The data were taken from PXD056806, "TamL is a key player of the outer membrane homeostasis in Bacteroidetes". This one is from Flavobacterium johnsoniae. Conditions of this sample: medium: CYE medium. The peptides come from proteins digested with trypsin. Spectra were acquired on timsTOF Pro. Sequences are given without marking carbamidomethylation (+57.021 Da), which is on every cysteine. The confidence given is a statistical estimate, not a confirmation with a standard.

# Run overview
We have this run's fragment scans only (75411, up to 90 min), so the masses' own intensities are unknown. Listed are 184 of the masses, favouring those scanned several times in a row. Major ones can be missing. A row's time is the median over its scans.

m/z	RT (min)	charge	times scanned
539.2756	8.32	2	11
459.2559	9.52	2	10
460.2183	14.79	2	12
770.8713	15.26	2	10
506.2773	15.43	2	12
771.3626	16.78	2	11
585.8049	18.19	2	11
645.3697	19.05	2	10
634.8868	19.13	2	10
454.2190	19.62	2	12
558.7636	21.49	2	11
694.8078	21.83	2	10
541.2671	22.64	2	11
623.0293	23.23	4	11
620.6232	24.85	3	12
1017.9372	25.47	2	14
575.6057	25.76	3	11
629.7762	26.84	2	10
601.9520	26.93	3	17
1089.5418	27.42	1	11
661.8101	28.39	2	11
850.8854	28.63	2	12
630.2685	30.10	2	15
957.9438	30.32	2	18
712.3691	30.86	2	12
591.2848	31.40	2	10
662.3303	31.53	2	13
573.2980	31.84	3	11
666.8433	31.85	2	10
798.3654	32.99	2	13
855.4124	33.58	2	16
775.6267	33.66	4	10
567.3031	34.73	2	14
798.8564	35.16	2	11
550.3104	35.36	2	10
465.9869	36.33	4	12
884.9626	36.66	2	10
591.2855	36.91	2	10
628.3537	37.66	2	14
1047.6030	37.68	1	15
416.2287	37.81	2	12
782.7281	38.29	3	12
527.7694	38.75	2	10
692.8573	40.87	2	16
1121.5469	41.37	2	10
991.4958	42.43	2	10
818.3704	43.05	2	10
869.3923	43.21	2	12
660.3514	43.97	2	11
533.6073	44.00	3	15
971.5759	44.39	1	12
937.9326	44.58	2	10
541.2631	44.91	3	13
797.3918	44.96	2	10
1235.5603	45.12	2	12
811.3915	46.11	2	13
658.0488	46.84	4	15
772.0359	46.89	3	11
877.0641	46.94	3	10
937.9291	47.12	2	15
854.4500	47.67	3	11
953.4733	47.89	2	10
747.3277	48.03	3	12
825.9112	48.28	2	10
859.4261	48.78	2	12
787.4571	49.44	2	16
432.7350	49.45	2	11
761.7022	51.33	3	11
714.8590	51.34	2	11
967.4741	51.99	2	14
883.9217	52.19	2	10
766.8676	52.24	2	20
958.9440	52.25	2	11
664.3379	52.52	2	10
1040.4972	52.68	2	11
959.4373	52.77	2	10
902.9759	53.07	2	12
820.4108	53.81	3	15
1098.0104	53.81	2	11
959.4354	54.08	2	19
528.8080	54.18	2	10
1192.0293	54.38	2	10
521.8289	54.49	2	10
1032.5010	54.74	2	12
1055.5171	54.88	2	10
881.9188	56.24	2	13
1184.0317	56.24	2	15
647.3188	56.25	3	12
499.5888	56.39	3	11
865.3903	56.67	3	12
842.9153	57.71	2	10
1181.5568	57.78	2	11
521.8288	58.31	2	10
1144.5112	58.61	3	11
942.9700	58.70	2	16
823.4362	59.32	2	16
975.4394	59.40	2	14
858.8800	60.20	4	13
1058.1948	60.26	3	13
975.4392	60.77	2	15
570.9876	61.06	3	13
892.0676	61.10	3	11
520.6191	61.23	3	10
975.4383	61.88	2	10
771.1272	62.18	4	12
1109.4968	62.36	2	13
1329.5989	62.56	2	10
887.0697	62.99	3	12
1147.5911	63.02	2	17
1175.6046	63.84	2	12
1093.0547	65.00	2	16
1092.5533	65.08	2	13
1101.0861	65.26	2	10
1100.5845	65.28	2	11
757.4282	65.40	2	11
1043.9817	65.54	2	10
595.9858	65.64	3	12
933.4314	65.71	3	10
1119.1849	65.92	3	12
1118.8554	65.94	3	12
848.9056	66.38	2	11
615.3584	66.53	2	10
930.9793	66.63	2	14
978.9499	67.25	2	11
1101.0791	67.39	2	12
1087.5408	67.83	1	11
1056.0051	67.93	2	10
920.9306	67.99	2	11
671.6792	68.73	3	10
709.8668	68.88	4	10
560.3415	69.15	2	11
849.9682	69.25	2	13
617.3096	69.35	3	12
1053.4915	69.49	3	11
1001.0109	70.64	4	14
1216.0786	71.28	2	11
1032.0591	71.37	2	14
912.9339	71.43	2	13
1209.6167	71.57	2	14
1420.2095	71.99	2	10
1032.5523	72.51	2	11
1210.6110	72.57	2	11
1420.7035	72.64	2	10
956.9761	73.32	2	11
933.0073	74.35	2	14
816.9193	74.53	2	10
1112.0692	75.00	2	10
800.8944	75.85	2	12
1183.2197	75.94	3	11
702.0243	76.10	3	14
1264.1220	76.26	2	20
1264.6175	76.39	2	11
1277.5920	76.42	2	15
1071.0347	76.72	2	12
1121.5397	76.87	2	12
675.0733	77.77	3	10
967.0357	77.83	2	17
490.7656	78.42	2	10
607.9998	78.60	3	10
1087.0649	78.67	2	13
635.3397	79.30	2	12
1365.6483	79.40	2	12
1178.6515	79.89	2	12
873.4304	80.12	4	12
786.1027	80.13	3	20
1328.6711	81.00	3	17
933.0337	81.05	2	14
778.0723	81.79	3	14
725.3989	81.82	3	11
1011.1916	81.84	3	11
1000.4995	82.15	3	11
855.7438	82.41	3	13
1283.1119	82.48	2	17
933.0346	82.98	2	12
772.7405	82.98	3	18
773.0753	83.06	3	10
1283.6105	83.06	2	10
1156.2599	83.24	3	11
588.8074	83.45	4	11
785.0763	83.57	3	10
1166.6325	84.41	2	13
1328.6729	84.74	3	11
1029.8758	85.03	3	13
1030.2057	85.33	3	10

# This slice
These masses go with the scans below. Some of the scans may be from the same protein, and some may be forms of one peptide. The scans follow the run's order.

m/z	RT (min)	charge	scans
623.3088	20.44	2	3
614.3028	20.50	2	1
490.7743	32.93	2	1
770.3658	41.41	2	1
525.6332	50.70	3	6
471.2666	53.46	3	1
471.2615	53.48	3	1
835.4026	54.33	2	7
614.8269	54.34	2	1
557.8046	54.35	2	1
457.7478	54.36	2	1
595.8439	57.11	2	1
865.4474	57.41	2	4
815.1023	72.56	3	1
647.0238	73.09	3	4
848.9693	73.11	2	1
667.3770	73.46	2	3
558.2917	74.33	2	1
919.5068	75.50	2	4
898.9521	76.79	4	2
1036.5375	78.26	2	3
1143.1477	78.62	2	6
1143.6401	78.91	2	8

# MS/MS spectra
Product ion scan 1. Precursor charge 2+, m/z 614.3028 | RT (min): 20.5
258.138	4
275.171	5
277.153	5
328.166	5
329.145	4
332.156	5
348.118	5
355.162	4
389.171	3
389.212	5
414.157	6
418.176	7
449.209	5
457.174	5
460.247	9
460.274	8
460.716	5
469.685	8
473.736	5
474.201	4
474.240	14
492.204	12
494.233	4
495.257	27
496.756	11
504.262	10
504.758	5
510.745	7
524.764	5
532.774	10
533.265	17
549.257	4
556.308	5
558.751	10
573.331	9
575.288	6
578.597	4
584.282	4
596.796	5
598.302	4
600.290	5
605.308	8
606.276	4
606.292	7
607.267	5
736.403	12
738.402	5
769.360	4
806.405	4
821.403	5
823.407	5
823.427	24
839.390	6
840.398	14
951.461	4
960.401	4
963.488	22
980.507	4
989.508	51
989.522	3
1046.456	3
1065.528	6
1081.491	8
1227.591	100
Possible peptides:
* YGT(-18.01)TSYIANQK, about even
* YGTT(-18.01)SYIANQK, about even
Positional isomers that this scan does not fully resolve.
Source protein: TonB-dependent receptor, plug (Fjoh_0928, A5FLE9)
Peak assignments (top candidate): 275.17: y2+, 329.15: GT(-18.01)TS internal, 389.21: y3+, 460.25: y4+, 474.20: b5-H2O+, 492.20: b5+, 495.26: y9-H2O++, 504.26: y9++, 532.77: y10++, 556.31: y5-NH3+, 573.33: y5+, 605.31: parent-H2O++, 736.40: y6+, 806.41: y7-NH3+, 823.43: y7+, 839.39: b8+, 989.51: y9-H2O+, 1081.49: b10+, 1227.59: parent+

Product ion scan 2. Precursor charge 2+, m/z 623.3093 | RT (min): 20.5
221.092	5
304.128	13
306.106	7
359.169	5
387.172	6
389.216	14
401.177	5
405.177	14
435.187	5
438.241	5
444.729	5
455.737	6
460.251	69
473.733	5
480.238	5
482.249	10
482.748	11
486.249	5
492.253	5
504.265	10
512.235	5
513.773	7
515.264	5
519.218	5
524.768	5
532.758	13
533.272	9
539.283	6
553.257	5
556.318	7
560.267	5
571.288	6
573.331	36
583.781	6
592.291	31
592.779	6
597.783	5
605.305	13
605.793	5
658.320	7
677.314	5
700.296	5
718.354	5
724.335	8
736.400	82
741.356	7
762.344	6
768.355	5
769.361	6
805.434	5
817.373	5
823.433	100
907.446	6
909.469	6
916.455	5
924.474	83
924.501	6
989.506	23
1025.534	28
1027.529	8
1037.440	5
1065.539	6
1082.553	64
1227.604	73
Possible peptides:
* YGTTSYIANQK, almost certain
Source protein: TonB-dependent receptor, plug (Fjoh_0928, A5FLE9)
Peak assignments: 221.09: b2+, 304.13: b3-H2O+, 389.22: y3+, 405.18: b4-H2O+, 460.25: y4+, 504.27: y9-H2O++, 533.27: y10-NH3++, 556.32: y5-NH3+, 573.33: y5+, 736.40: y6+, 768.36: b7-H2O+, 805.43: y7-H2O+, 823.43: y7+, 907.45: y8-NH3+, 924.47: y8+, 1025.53: y9+, 1065.54: y10-NH3+, 1082.55: y10+

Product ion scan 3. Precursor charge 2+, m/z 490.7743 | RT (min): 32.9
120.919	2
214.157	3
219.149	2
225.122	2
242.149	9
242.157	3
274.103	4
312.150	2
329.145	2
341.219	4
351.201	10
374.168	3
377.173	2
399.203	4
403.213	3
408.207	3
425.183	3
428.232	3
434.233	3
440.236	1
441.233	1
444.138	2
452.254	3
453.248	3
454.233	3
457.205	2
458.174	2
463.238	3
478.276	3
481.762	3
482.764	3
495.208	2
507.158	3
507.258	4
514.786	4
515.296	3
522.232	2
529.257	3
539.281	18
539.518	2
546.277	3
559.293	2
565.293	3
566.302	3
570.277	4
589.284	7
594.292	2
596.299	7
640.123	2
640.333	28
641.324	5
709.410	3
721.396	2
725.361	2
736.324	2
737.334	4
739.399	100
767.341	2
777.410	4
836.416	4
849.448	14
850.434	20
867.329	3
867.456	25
Possible peptides:
* IQVTSTGFK, almost certain
Source protein: TonB-dependent receptor, plug (Fjoh_0928, A5FLE9)
Peak assignments: 214.16: a2+, 225.12: b2-NH3+, 242.15: b2+, 312.15: y6-NH3++, 341.22: b3+, 351.20: y3+, 434.23: y8++, 452.25: y4+, 481.76: parent-H2O++, 539.28: y5+, 640.33: y6+, 721.40: y7-H2O+, 739.40: y7+, 849.45: y8-H2O+, 850.43: y8-NH3+, 867.46: y8+

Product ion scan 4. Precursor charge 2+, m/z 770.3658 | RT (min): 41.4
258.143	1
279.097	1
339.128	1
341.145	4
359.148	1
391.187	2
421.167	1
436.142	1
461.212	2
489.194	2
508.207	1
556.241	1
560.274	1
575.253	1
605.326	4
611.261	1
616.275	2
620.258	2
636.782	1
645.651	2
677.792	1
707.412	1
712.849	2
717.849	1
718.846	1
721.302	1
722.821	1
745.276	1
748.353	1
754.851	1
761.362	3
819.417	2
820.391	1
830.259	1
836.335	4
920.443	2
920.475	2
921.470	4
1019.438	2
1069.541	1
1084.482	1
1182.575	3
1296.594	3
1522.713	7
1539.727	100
Possible peptides:
* DKDNFTDVTLSER, almost certain
Source protein: TonB-dependent receptor, plug (Fjoh_0928, A5FLE9)
Peak assignments: 341.15: b3-H2O+, 359.15: b3+, 391.19: y3+, 605.33: y5+, 620.26: b5+, 712.85: y12++, 721.30: b6+, 761.36: parent-H2O++, 819.42: y7+, 836.34: b7+, 920.48: y8+, 1019.44: b9-NH3+, 1296.59: y11+

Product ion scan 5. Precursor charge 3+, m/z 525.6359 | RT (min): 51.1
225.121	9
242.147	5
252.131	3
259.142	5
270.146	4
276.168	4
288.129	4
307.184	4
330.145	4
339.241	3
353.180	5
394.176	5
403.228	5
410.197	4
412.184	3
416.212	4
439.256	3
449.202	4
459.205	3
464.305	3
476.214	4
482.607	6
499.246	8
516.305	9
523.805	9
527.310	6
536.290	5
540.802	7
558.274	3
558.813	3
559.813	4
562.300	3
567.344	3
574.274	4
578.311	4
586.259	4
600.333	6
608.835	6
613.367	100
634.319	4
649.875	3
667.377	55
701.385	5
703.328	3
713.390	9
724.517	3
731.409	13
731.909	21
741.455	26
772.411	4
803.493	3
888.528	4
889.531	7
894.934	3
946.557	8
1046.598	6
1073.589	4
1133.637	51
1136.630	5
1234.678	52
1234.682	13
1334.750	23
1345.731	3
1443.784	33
Against scan 3, the neutral mass is about 594.35 Da heavier. The peaks in common include that scan's b2+. Moved by the same mass, divided by the ion's charge: scan 3's y4+ to 1046.60 (y9+ here), y5+ to 1133.64 (y10+ here), y6+ to 1234.68 (y11+ here), y8++ to 731.41 (y13++ here).
Possible peptides:
* IQVTSTGFKPIVQ(+0.98)R, almost certain
Source protein: TonB-dependent receptor, plug (Fjoh_0928, A5FLE9)
Peak assignments: 225.12: b2-NH3+, 242.15: b2+, 276.17: FK internal, 307.18: y5++, 339.24: KPI internal, 403.23: y3+, 416.21: QVTS internal, 439.26: PIVQ(+0.98) internal, 516.31: y4+, 523.81: y9++, 558.81: y10-NH3++, 608.84: y11-H2O++, 613.37: y5+, 667.38: y12++, 731.41: y13++, 731.91: y13++ 13C, 741.46: y6+, 888.53: y7+, 1046.60: y9+, 1133.64: y10+, 1234.68: y11+, 1443.78: y13-H2O+

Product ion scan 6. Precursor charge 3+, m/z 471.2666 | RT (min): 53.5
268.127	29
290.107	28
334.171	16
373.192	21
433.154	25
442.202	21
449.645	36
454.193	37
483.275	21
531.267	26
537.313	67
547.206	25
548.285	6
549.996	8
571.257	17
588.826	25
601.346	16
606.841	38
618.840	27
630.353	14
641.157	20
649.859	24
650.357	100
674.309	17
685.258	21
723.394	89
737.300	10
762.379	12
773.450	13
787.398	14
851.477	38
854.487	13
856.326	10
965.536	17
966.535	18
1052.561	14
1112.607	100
Possible peptides:
* ISVFNKWSFKR, almost certain
Source protein: TonB-dependent receptor, plug (Fjoh_0928, A5FLE9)
Peak assignments: 483.28: y7++, 537.31: y4+, 548.29: y8-NH3++, 649.86: y10++, 723.39: y5+, 851.48: y6+, 965.54: y7+, 966.54: y7+ 13C, 1112.61: y8+

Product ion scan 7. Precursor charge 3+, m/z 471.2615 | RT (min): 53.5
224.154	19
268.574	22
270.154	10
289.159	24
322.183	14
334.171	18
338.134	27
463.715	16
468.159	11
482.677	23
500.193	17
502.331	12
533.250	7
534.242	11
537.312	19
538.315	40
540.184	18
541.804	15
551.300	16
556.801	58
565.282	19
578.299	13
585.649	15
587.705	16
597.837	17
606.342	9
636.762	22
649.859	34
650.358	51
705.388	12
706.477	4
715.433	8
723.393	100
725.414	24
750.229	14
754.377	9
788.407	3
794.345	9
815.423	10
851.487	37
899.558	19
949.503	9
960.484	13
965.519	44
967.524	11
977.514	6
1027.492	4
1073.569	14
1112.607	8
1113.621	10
Same precursor as scan 6 and at about the same time. Recurring here: that scan's y4+, y5+, y6+, y7+, y8+ and y10++.
Possible peptides:
* ISVFNKWSFKR, highly likely
Source protein: TonB-dependent receptor, plug (Fjoh_0928, A5FLE9)
Peak assignments: 537.31: y4+, 556.80: y8++, 606.34: y9++, 649.86: y10++, 650.36: y10++ 13C, 705.39: y5-H2O+, 723.39: y5+, 851.49: y6+, 965.52: y7+, 1112.61: y8+

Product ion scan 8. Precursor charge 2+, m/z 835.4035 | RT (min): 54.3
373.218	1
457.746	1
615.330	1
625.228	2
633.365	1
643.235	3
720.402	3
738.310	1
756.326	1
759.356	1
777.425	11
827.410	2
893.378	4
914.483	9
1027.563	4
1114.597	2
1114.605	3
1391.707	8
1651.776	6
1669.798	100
Possible peptides:
* YDYNSIHGSIFTPR, almost certain
Source protein: TonB-dependent receptor, plug (Fjoh_0928, A5FLE9)
Peak assignments: 373.22: y3+, 457.75: y8++, 625.23: b5-H2O+, 633.37: y5+, 643.24: b5+, 720.40: y6+, 738.31: b6-H2O+, 756.33: b6+, 777.43: y7+, 893.38: b7+, 914.48: y8+, 1027.56: y9+, 1114.60: y10+, 1391.71: y12+, 1669.80: parent+

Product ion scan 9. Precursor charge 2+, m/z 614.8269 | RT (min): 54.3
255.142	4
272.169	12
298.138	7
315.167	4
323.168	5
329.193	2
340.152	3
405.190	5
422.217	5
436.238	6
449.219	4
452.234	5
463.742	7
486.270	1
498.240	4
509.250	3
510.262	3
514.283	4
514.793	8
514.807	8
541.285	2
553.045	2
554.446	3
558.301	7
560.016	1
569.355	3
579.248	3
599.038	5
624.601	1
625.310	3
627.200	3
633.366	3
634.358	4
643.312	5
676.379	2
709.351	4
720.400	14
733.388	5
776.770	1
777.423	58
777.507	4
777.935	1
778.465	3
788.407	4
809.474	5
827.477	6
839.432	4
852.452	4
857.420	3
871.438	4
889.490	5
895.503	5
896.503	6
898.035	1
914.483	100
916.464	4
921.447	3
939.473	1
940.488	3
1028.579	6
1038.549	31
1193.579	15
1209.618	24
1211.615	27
Compared with scan 8, the neutral mass is about 441.15 Da lighter. Recurring here: scan 8's y5+, y6+, y7+ and y8+. Moved by the same mass: scan 8's b6+ to 315.17 (b3+ here).
Possible peptides:
* NSIHGSIFTPR, almost certain
Source protein: TonB-dependent receptor, plug (Fjoh_0928, A5FLE9)
Peak assignments: 255.14: y2-NH3+, 272.17: y2+, 298.14: b3-NH3+, 315.17: b3+, 509.25: b5+, 514.28: y9++, 579.25: b6-NH3+, 633.37: y5+, 709.35: b7+, 720.40: y6+, 777.42: y7+, 914.48: y8+, 939.47: b9-H2O+

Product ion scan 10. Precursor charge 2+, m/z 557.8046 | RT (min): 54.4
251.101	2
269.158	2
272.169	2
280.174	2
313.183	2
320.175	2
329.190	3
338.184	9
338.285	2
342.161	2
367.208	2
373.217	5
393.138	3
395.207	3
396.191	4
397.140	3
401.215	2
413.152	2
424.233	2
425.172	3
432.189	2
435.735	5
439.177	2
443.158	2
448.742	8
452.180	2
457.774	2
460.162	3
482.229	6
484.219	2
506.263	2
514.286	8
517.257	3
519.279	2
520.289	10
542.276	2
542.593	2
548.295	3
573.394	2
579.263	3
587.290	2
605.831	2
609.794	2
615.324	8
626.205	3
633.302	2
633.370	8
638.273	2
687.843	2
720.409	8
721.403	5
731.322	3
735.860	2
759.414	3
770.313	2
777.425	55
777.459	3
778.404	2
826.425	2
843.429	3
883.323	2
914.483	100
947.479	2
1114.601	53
Relative to scan 9, this peptide measures about 114.04 Da lighter. The peaks in common include that scan's y2+, y5+, y6+, y7+, y8+ and y9++. Moved by the same mass: that scan's b5+ to 395.21 (b4+ here).
Possible peptides:
* SIHGSIFTPR, almost certain
Source protein: TonB-dependent receptor, plug (Fjoh_0928, A5FLE9)
Peak assignments: 272.17: y2+, 320.18: b3-H2O+, 338.18: b3+, 367.21: a4+, 373.22: y3+, 395.21: b4+, 448.74: y8-H2O++, 482.23: b5+, 514.29: y9++, 520.29: y4+, 633.37: y5+, 720.41: y6+, 759.41: y7-H2O+, 777.43: y7+, 843.43: b8+, 914.48: y8+, 1114.60: parent+

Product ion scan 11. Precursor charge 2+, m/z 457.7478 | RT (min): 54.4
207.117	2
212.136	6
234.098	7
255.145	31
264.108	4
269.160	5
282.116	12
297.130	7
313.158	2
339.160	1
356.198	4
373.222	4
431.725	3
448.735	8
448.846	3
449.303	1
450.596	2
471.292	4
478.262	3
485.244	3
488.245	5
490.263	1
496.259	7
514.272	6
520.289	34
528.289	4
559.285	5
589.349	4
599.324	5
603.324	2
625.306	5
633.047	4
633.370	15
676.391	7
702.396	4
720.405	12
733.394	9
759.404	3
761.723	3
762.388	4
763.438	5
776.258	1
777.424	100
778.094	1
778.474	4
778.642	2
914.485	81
Relative to scan 10, the neutral mass is about 200.11 Da lighter. Recurring here: that scan's y3+, y4+, y5+, y6+ and y7+. Shifted by that mass: scan 10's b5+ to 282.12 (b3+ here).
Possible peptides:
* HGSIFTPR, almost certain
Source protein: TonB-dependent receptor, plug (Fjoh_0928, A5FLE9)
Peak assignments: 255.15: y2-NH3+, 264.11: b3-H2O+, 282.12: b3+, 313.16: b6-H2O++, 356.20: y3-NH3+, 373.22: y3+, 448.74: parent-H2O++, 520.29: y4+, 625.31: b6-H2O+, 633.37: y5+, 702.40: y6-H2O+, 720.41: y6+, 759.40: y7-H2O+, 777.42: y7+, 914.49: parent+

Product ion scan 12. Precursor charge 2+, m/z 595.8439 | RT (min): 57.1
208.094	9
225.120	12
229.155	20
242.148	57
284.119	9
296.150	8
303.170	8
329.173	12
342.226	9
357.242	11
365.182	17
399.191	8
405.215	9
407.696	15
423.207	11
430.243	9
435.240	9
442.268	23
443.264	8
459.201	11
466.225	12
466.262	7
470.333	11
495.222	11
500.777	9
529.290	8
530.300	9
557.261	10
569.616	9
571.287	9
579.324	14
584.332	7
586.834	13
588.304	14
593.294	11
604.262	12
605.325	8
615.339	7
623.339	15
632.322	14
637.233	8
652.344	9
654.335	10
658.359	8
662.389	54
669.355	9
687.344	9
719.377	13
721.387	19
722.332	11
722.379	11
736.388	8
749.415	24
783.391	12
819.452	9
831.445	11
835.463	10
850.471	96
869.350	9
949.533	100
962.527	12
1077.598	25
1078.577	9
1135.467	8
Relative to scan 3, this peptide measures about 210.14 Da heavier. Recurring here: scan 3's b2+. Moved by the same mass: that scan's y4+ to 662.39 (y6+ here), y5+ to 749.42 (y7+ here), y6+ to 850.47 (y8+ here), y7+ to 949.53 (y9+ here), y8+ to 1077.60 (y10+ here).
Possible peptides:
* IQVTSTGFKPI, almost certain
Source protein: TonB-dependent receptor, plug (Fjoh_0928, A5FLE9)
Peak assignments: 225.12: b2-NH3+, 229.16: y2+, 242.15: b2+, 430.24: GFKP internal, 442.27: b4+, 466.26: y9-H2O++, 529.29: b5+, 530.30: b10++, 586.83: parent-H2O++, 662.39: y6+, 669.36: b7-H2O+, 749.42: y7+, 850.47: y8+, 949.53: y9+, 962.53: b9+, 1077.60: y10+

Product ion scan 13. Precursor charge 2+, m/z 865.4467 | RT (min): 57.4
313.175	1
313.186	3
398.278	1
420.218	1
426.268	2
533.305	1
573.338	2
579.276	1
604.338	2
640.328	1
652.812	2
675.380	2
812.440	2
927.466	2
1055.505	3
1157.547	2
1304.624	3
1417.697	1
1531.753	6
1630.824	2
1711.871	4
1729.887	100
Possible peptides:
* VVNLFTEDHAALTGSR, almost certain
Source protein: TonB-dependent receptor, plug (Fjoh_0928, A5FLE9)
Peak assignments: 313.19: b3+, 420.22: y4+, 426.27: b4+, 533.31: y5+, 573.34: b5+, 579.28: y11++, 604.34: y6+, 652.81: y12++, 675.38: y7+, 812.44: y8+, 927.47: y9+, 1055.51: b9+, 1157.55: y11+, 1304.62: y12+, 1417.70: y13+, 1531.75: y14+, 1630.82: y15+, 1729.89: parent+

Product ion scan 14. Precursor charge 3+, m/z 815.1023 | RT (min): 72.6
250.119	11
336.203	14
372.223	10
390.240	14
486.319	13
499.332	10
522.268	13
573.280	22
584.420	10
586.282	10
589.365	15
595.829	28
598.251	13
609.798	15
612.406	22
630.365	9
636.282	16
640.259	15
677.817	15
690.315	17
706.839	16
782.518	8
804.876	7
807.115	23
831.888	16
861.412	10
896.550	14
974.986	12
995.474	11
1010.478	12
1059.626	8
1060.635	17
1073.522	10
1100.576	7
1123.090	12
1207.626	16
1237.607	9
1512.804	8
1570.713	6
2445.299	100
Possible peptides:
* KAVSLIGINYFNYDQVIDKDK, highly likely
Source protein: TonB-dependent receptor, plug (Fjoh_0928, A5FLE9)
Peak assignments: 372.22: y3-H2O+, 390.24: y3+, 499.33: b5+, 584.42: a6+, 612.41: b6+, 782.52: b8+, 896.55: b9+, 1059.63: b10+, 1237.61: y10+

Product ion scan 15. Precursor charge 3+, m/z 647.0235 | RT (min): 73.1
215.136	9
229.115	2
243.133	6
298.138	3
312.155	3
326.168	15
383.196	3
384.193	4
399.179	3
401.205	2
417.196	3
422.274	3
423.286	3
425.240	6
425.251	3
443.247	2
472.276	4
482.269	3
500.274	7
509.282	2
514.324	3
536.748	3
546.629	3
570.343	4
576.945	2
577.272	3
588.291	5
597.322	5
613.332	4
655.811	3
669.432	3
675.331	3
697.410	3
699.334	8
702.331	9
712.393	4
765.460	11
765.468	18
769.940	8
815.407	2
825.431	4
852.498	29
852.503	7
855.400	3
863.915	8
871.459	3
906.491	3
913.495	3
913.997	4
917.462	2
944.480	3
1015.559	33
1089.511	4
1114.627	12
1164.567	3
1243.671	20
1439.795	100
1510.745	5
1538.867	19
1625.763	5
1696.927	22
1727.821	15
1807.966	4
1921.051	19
Possible peptides:
* LESAVPVEVYSPVFFKK, almost certain
Source protein: TonB-dependent receptor, plug (Fjoh_0928, A5FLE9)
Peak assignments: 215.14: a2+, 243.13: b2+, 312.16: b3-H2O+, 383.20: b4-H2O+, 401.21: b4+, 422.27: y3+, 425.24: VPVE internal, 472.28: a5+, 482.27: b5-H2O+, 500.27: b5+, 597.32: b6+, 613.33: y10-H2O++, 675.33: PVEVYS internal, 765.47: y6+, 769.94: y13++, 825.43: b8+, 852.50: y7+, 906.49: b9-H2O+, 913.50: y16++, 914.00: y16++ 13C, 1015.56: y8+, 1114.63: y9+, 1243.67: y10+, 1439.80: y12+, 1538.87: y13+, 1696.93: y15+, 1807.97: y16-H2O+
Likely co-fragmented peptide: LVTDLSFGYQINEHFR, charge 3, m/z 646.99; its peaks: 588.29: y4+, 702.33: y5+, 1510.75: y12+, 1625.76: y13+

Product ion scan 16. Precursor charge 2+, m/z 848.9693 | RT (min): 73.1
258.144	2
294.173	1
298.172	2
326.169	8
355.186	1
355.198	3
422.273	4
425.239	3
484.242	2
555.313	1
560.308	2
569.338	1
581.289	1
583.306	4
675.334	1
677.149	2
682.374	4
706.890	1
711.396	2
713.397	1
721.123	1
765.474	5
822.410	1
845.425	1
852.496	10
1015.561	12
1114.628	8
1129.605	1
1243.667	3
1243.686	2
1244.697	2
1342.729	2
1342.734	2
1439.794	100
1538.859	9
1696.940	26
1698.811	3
Against scan 15, the neutral mass is about 242.12 Da lighter. The peaks in common include scan 15's y3+, y6+, y7+, y8+, y9+, y10+, y12+ and y13+. Shifted by that mass: that scan's b5+ to 258.14 (b3+ here), b6+ to 355.20 (b4+ here), b8+ to 583.31 (b6+ here).
Possible peptides:
* SAVPVEVYSPVFFKK, almost certain
Source protein: TonB-dependent receptor, plug (Fjoh_0928, A5FLE9)
Peak assignments: 258.14: b3+, 326.17: PVE internal, 355.20: b4+, 422.27: y3+, 425.24: VPVE internal, 555.31: a6+, 569.34: y4+, 583.31: b6+, 675.33: PVEVYS internal, 682.37: b7+, 711.40: y12-H2O++, 765.47: y6+, 852.50: y7+, 1015.56: y8+, 1114.63: y9+, 1243.67: y10+, 1342.73: y11+, 1439.79: y12+, 1538.86: y13+

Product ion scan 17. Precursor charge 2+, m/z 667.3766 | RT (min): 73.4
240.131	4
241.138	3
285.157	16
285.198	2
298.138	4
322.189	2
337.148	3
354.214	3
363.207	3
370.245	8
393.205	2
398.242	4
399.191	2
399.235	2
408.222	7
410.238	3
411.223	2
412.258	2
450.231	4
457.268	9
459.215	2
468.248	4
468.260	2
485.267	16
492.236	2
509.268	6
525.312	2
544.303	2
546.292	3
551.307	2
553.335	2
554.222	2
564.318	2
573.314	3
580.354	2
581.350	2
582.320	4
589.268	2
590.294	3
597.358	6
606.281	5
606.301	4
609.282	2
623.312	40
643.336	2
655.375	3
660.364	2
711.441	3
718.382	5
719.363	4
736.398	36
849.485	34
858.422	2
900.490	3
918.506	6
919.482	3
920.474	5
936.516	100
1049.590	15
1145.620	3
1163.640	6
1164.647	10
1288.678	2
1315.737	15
Possible peptides:
* GINISLLNTNFK, almost certain
Source protein: TonB-dependent receptor, plug (Fjoh_0928, A5FLE9)
Peak assignments: 285.16: b3+, 370.25: a4+, 398.24: b4+, 408.22: y3+, 468.25: b5-NH3+, 485.27: b5+, 492.24: y4-NH3+, 509.27: y4+, 525.31: y9++, 573.31: y10-H2O++, 580.35: b6-H2O+, 582.32: y10++, 606.28: y5-NH3+, 623.31: y5+, 711.44: b7+, 718.38: y6-H2O+, 719.36: y6-NH3+, 736.40: y6+, 849.49: y7+, 918.51: y8-H2O+, 919.48: y8-NH3+, 936.52: y8+, 1049.59: y9+, 1145.62: y10-H2O+, 1163.64: y10+

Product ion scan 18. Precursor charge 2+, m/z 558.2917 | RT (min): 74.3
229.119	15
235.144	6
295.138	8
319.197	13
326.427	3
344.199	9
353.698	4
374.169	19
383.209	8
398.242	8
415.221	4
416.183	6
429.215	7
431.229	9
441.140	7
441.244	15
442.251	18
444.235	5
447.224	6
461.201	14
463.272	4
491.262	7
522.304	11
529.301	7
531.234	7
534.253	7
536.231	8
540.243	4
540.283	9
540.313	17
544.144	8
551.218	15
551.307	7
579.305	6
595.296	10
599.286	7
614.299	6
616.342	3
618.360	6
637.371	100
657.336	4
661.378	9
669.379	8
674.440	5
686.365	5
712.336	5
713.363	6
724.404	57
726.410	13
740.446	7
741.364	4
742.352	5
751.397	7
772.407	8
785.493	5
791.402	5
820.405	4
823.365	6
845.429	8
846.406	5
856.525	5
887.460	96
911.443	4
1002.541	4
Possible peptides:
* EVYSPVFFK, almost certain
Source protein: TonB-dependent receptor, plug (Fjoh_0928, A5FLE9)
Peak assignments: 229.12: b2+, 353.70: y6-H2O++, 374.17: b3-H2O+, 431.23: SPVF internal, 441.24: y3+, 444.24: y7++, 447.22: VYSP internal, 461.20: b4-H2O+, 491.26: PVFF internal, 522.30: y4-H2O+, 540.31: y4+, 637.37: y5+, 657.34: b6-H2O+, 724.40: y6+, 887.46: y7+

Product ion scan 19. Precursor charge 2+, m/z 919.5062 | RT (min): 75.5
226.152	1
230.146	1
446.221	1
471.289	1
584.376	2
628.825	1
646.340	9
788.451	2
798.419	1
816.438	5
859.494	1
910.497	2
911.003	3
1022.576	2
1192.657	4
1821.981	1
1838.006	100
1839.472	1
Possible peptides:
* TKTDSLGIYQFLNIPK, highly likely
Source protein: TonB-dependent receptor, plug (Fjoh_0928, A5FLE9)
Peak assignments: 226.15: y2-H2O+, 230.15: b2+, 446.22: b4+, 471.29: y4+, 584.38: y5+, 646.34: b6+, 798.42: b8-H2O+, 816.44: b8+, 859.49: y7+, 910.50: parent-H2O++, 911.00: parent-NH3++, 1022.58: y8+, 1192.66: y10+

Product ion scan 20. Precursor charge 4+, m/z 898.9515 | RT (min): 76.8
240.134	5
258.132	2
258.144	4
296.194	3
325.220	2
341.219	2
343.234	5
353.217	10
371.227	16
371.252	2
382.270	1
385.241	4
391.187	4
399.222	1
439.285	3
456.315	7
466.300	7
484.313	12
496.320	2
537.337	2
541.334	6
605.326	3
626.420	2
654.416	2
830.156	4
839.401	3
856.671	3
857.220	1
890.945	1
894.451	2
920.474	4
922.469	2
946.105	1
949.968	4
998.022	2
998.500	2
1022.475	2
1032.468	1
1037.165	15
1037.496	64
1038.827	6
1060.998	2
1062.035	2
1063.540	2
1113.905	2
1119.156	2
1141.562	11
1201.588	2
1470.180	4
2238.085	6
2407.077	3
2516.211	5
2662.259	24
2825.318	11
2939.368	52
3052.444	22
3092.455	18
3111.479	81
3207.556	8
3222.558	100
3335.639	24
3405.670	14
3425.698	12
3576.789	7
Possible peptides:
* AVSLIGINYFNYDQVIDKDKDNFTDVTLSER, highly likely
Source protein: TonB-dependent receptor, plug (Fjoh_0928, A5FLE9)
Peak assignments: 240.13: b3-H2O+, 258.14: b3+, 341.22: QVI internal, 343.23: a4+, 353.22: b4-H2O+, 371.23: b4+, 456.32: a5+, 466.30: b5-H2O+, 484.31: b5+, 541.33: b6+, 605.33: y5+, 626.42: a7+, 654.42: b7+, 894.45: parent-H2O++++, 920.47: y8+, 1037.17: y26+++, 1062.04: y18++, 1141.56: y29+++, 1470.18: y24++, 2238.09: y19+, 2662.26: y22+, 2825.32: y23+, 2939.37: y24+, 3052.44: y25+, 3092.46: y26-NH3+, 3222.56: y27+, 3335.64: y28+, 3405.67: y29-NH3+

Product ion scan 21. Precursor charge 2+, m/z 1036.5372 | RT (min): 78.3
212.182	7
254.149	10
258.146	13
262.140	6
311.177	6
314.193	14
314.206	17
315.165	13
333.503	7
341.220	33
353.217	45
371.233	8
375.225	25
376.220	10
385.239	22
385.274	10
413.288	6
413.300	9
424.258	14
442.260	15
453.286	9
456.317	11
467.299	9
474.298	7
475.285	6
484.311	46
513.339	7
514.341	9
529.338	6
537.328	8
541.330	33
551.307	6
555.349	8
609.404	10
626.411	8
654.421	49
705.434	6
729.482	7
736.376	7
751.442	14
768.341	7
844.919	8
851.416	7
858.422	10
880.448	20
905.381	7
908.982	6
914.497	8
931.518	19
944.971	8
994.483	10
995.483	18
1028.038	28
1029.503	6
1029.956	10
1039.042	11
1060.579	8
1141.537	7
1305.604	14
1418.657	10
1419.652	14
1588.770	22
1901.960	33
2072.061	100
Compared with scan 20, the neutral mass is about 1520.72 Da lighter. Recurring here: scan 20's b3+, b4+, b5+, b6+ and b7+. Moved by the same mass: scan 20's y22+ to 1141.54 (y9+ here), y24+ to 1418.66 (y11+ here).
Possible peptides:
* AVSLIGINYFNYDQVIDK, almost certain
Source protein: TonB-dependent receptor, plug (Fjoh_0928, A5FLE9)
Peak assignments: 258.15: b3+, 262.14: y2+, 314.21: SLI internal, 341.22: QVI internal, 353.22: b4-H2O+, 371.23: b4+, 375.23: y3+, 456.32: a5+, 474.30: y4+, 484.31: b5+, 513.34: a6+, 541.33: b6+, 654.42: b7+, 751.44: b8-NH3+, 851.42: y14++, 880.45: y7+, 914.50: b9-NH3+, 931.52: b9+, 994.48: y8+, 1028.04: parent-NH3++, 1060.58: b10-H2O+, 1141.54: y9+, 1418.66: y11+, 1419.65: y11+ 13C, 1588.77: y13+, 1901.96: y16+, 2072.06: parent+

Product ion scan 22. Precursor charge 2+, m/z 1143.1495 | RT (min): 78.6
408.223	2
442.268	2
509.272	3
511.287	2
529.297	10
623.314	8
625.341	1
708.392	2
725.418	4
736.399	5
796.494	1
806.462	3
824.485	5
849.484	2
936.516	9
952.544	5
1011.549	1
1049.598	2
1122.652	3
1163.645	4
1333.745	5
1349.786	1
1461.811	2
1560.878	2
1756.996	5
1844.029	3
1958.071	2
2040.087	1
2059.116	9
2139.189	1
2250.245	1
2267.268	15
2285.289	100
Against scan 17, this peptide measures about 951.55 Da heavier. Recurring here: scan 17's y3+, y4+, y5+, y6+, y7+, y8+, y9+ and y10+. Moved by the same mass: scan 17's b4+ to 1349.79 (b13+ here).
Possible peptides:
* IITNSPVVQGINISLLNTNFK, almost certain
Source protein: TonB-dependent receptor, plug (Fjoh_0928, A5FLE9)
Peak assignments: 408.22: y3+, 442.27: b4+, 509.27: y4+, 511.29: b5-H2O+, 529.30: b5+, 623.31: y5+, 708.39: b7-NH3+, 725.42: b7+, 736.40: y6+, 796.49: a8+, 824.49: b8+, 849.48: y7+, 936.52: y8+, 952.54: b9+, 1049.60: y9+, 1122.65: b11+, 1163.65: y10+, 1333.75: y12+, 1349.79: b13+, 1461.81: y13+, 1560.88: y14+, 1757.00: y16+, 1844.03: y17+, 1958.07: y18+, 2059.12: y19+, 2139.19: b20+, 2285.29: parent+

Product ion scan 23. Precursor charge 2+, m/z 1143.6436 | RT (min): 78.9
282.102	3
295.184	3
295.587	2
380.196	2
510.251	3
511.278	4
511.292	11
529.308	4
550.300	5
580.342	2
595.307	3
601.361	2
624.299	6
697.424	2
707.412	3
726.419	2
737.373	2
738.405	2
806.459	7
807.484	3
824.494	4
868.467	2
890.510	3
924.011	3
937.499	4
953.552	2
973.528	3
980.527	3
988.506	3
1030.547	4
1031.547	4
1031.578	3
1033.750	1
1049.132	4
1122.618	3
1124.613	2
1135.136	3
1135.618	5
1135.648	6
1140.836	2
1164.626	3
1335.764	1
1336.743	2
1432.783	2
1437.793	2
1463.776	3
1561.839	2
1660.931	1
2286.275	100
Against scan 22, the neutral mass is about 0.99 Da heavier. Shared peaks include that scan's b5+ and b8+. Shifted by that mass: that scan's y4+ to 510.25, y5+ to 624.30, y6+ to 737.37, y8+ to 937.50, y10+ to 1164.63.
Possible peptides:
* IITNSPVVQGINISLLNTN(+0.98)FK, more likely than not
* IITNSPVVQGINISLLN(+0.98)TNFK, less likely
Positional isomers that this scan does not fully resolve.
Source protein: TonB-dependent receptor, plug (Fjoh_0928, A5FLE9)
Peak assignments (top candidate): 510.25: y4+, 511.29: b5-H2O+, 529.31: b5+, 624.30: y5+, 707.41: b7-H2O+, 737.37: y6+, 824.49: b8+, 937.50: y8+, 1030.55: y19++, 1135.14: parent-NH3++, 1135.65: parent-NH3++ 13C, 1164.63: y10+, 1561.84: y14+, 1660.93: y15+, 2286.28: parent+

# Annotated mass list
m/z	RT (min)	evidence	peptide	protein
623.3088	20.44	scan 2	YGTTSYIANQK	TonB-dependent receptor, plug (A5FLE9)
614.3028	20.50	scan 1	YGT(-18.01)TSYIANQK (site uncertain)	TonB-dependent receptor, plug (A5FLE9)
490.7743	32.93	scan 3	IQVTSTGFK	TonB-dependent receptor, plug (A5FLE9)
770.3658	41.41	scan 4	DKDNFTDVTLSER	TonB-dependent receptor, plug (A5FLE9)
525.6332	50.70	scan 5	IQVTSTGFKPIVQ(+0.98)R	TonB-dependent receptor, plug (A5FLE9)
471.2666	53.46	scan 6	ISVFNKWSFKR	TonB-dependent receptor, plug (A5FLE9)
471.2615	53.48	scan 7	ISVFNKWSFKR	TonB-dependent receptor, plug (A5FLE9)
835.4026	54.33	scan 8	YDYNSIHGSIFTPR	TonB-dependent receptor, plug (A5FLE9)
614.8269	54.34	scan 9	NSIHGSIFTPR	TonB-dependent receptor, plug (A5FLE9)
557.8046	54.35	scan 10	SIHGSIFTPR	TonB-dependent receptor, plug (A5FLE9)
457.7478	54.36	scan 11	HGSIFTPR	TonB-dependent receptor, plug (A5FLE9)
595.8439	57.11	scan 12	IQVTSTGFKPI	TonB-dependent receptor, plug (A5FLE9)
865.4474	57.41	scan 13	VVNLFTEDHAALTGSR	TonB-dependent receptor, plug (A5FLE9)
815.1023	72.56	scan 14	KAVSLIGINYFNYDQVIDKDK	TonB-dependent receptor, plug (A5FLE9)
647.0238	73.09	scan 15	LESAVPVEVYSPVFFKK	TonB-dependent receptor, plug (A5FLE9)
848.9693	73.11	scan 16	SAVPVEVYSPVFFKK	TonB-dependent receptor, plug (A5FLE9)
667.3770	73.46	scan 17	GINISLLNTNFK	TonB-dependent receptor, plug (A5FLE9)
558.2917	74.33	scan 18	EVYSPVFFK	TonB-dependent receptor, plug (A5FLE9)
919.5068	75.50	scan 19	TKTDSLGIYQFLNIPK	TonB-dependent receptor, plug (A5FLE9)
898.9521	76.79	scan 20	AVSLIGINYFNYDQVIDKDKDNFTDVTLSER	TonB-dependent receptor, plug (A5FLE9)
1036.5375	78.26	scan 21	AVSLIGINYFNYDQVIDK	TonB-dependent receptor, plug (A5FLE9)
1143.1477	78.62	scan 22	IITNSPVVQGINISLLNTNFK	TonB-dependent receptor, plug (A5FLE9)
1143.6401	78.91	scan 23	IITNSPVVQGINISLLNTN(+0.98)FK (site uncertain)	TonB-dependent receptor, plug (A5FLE9)

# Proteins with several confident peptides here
- Scans 1, 2, 3, 4, 5, 6, 7, 8, 9, 10, 11, 12, 13, 14, 15, 16, 17, 18, 19, 20, 21, 22 and 23: 20 peptides of TonB-dependent receptor, plug (Fjoh_0928, A5FLE9). These scans cover residues 25-61, 66-79, 116-132, 260-302, 375-385, 451-464 and 487-502 of its 750 residues.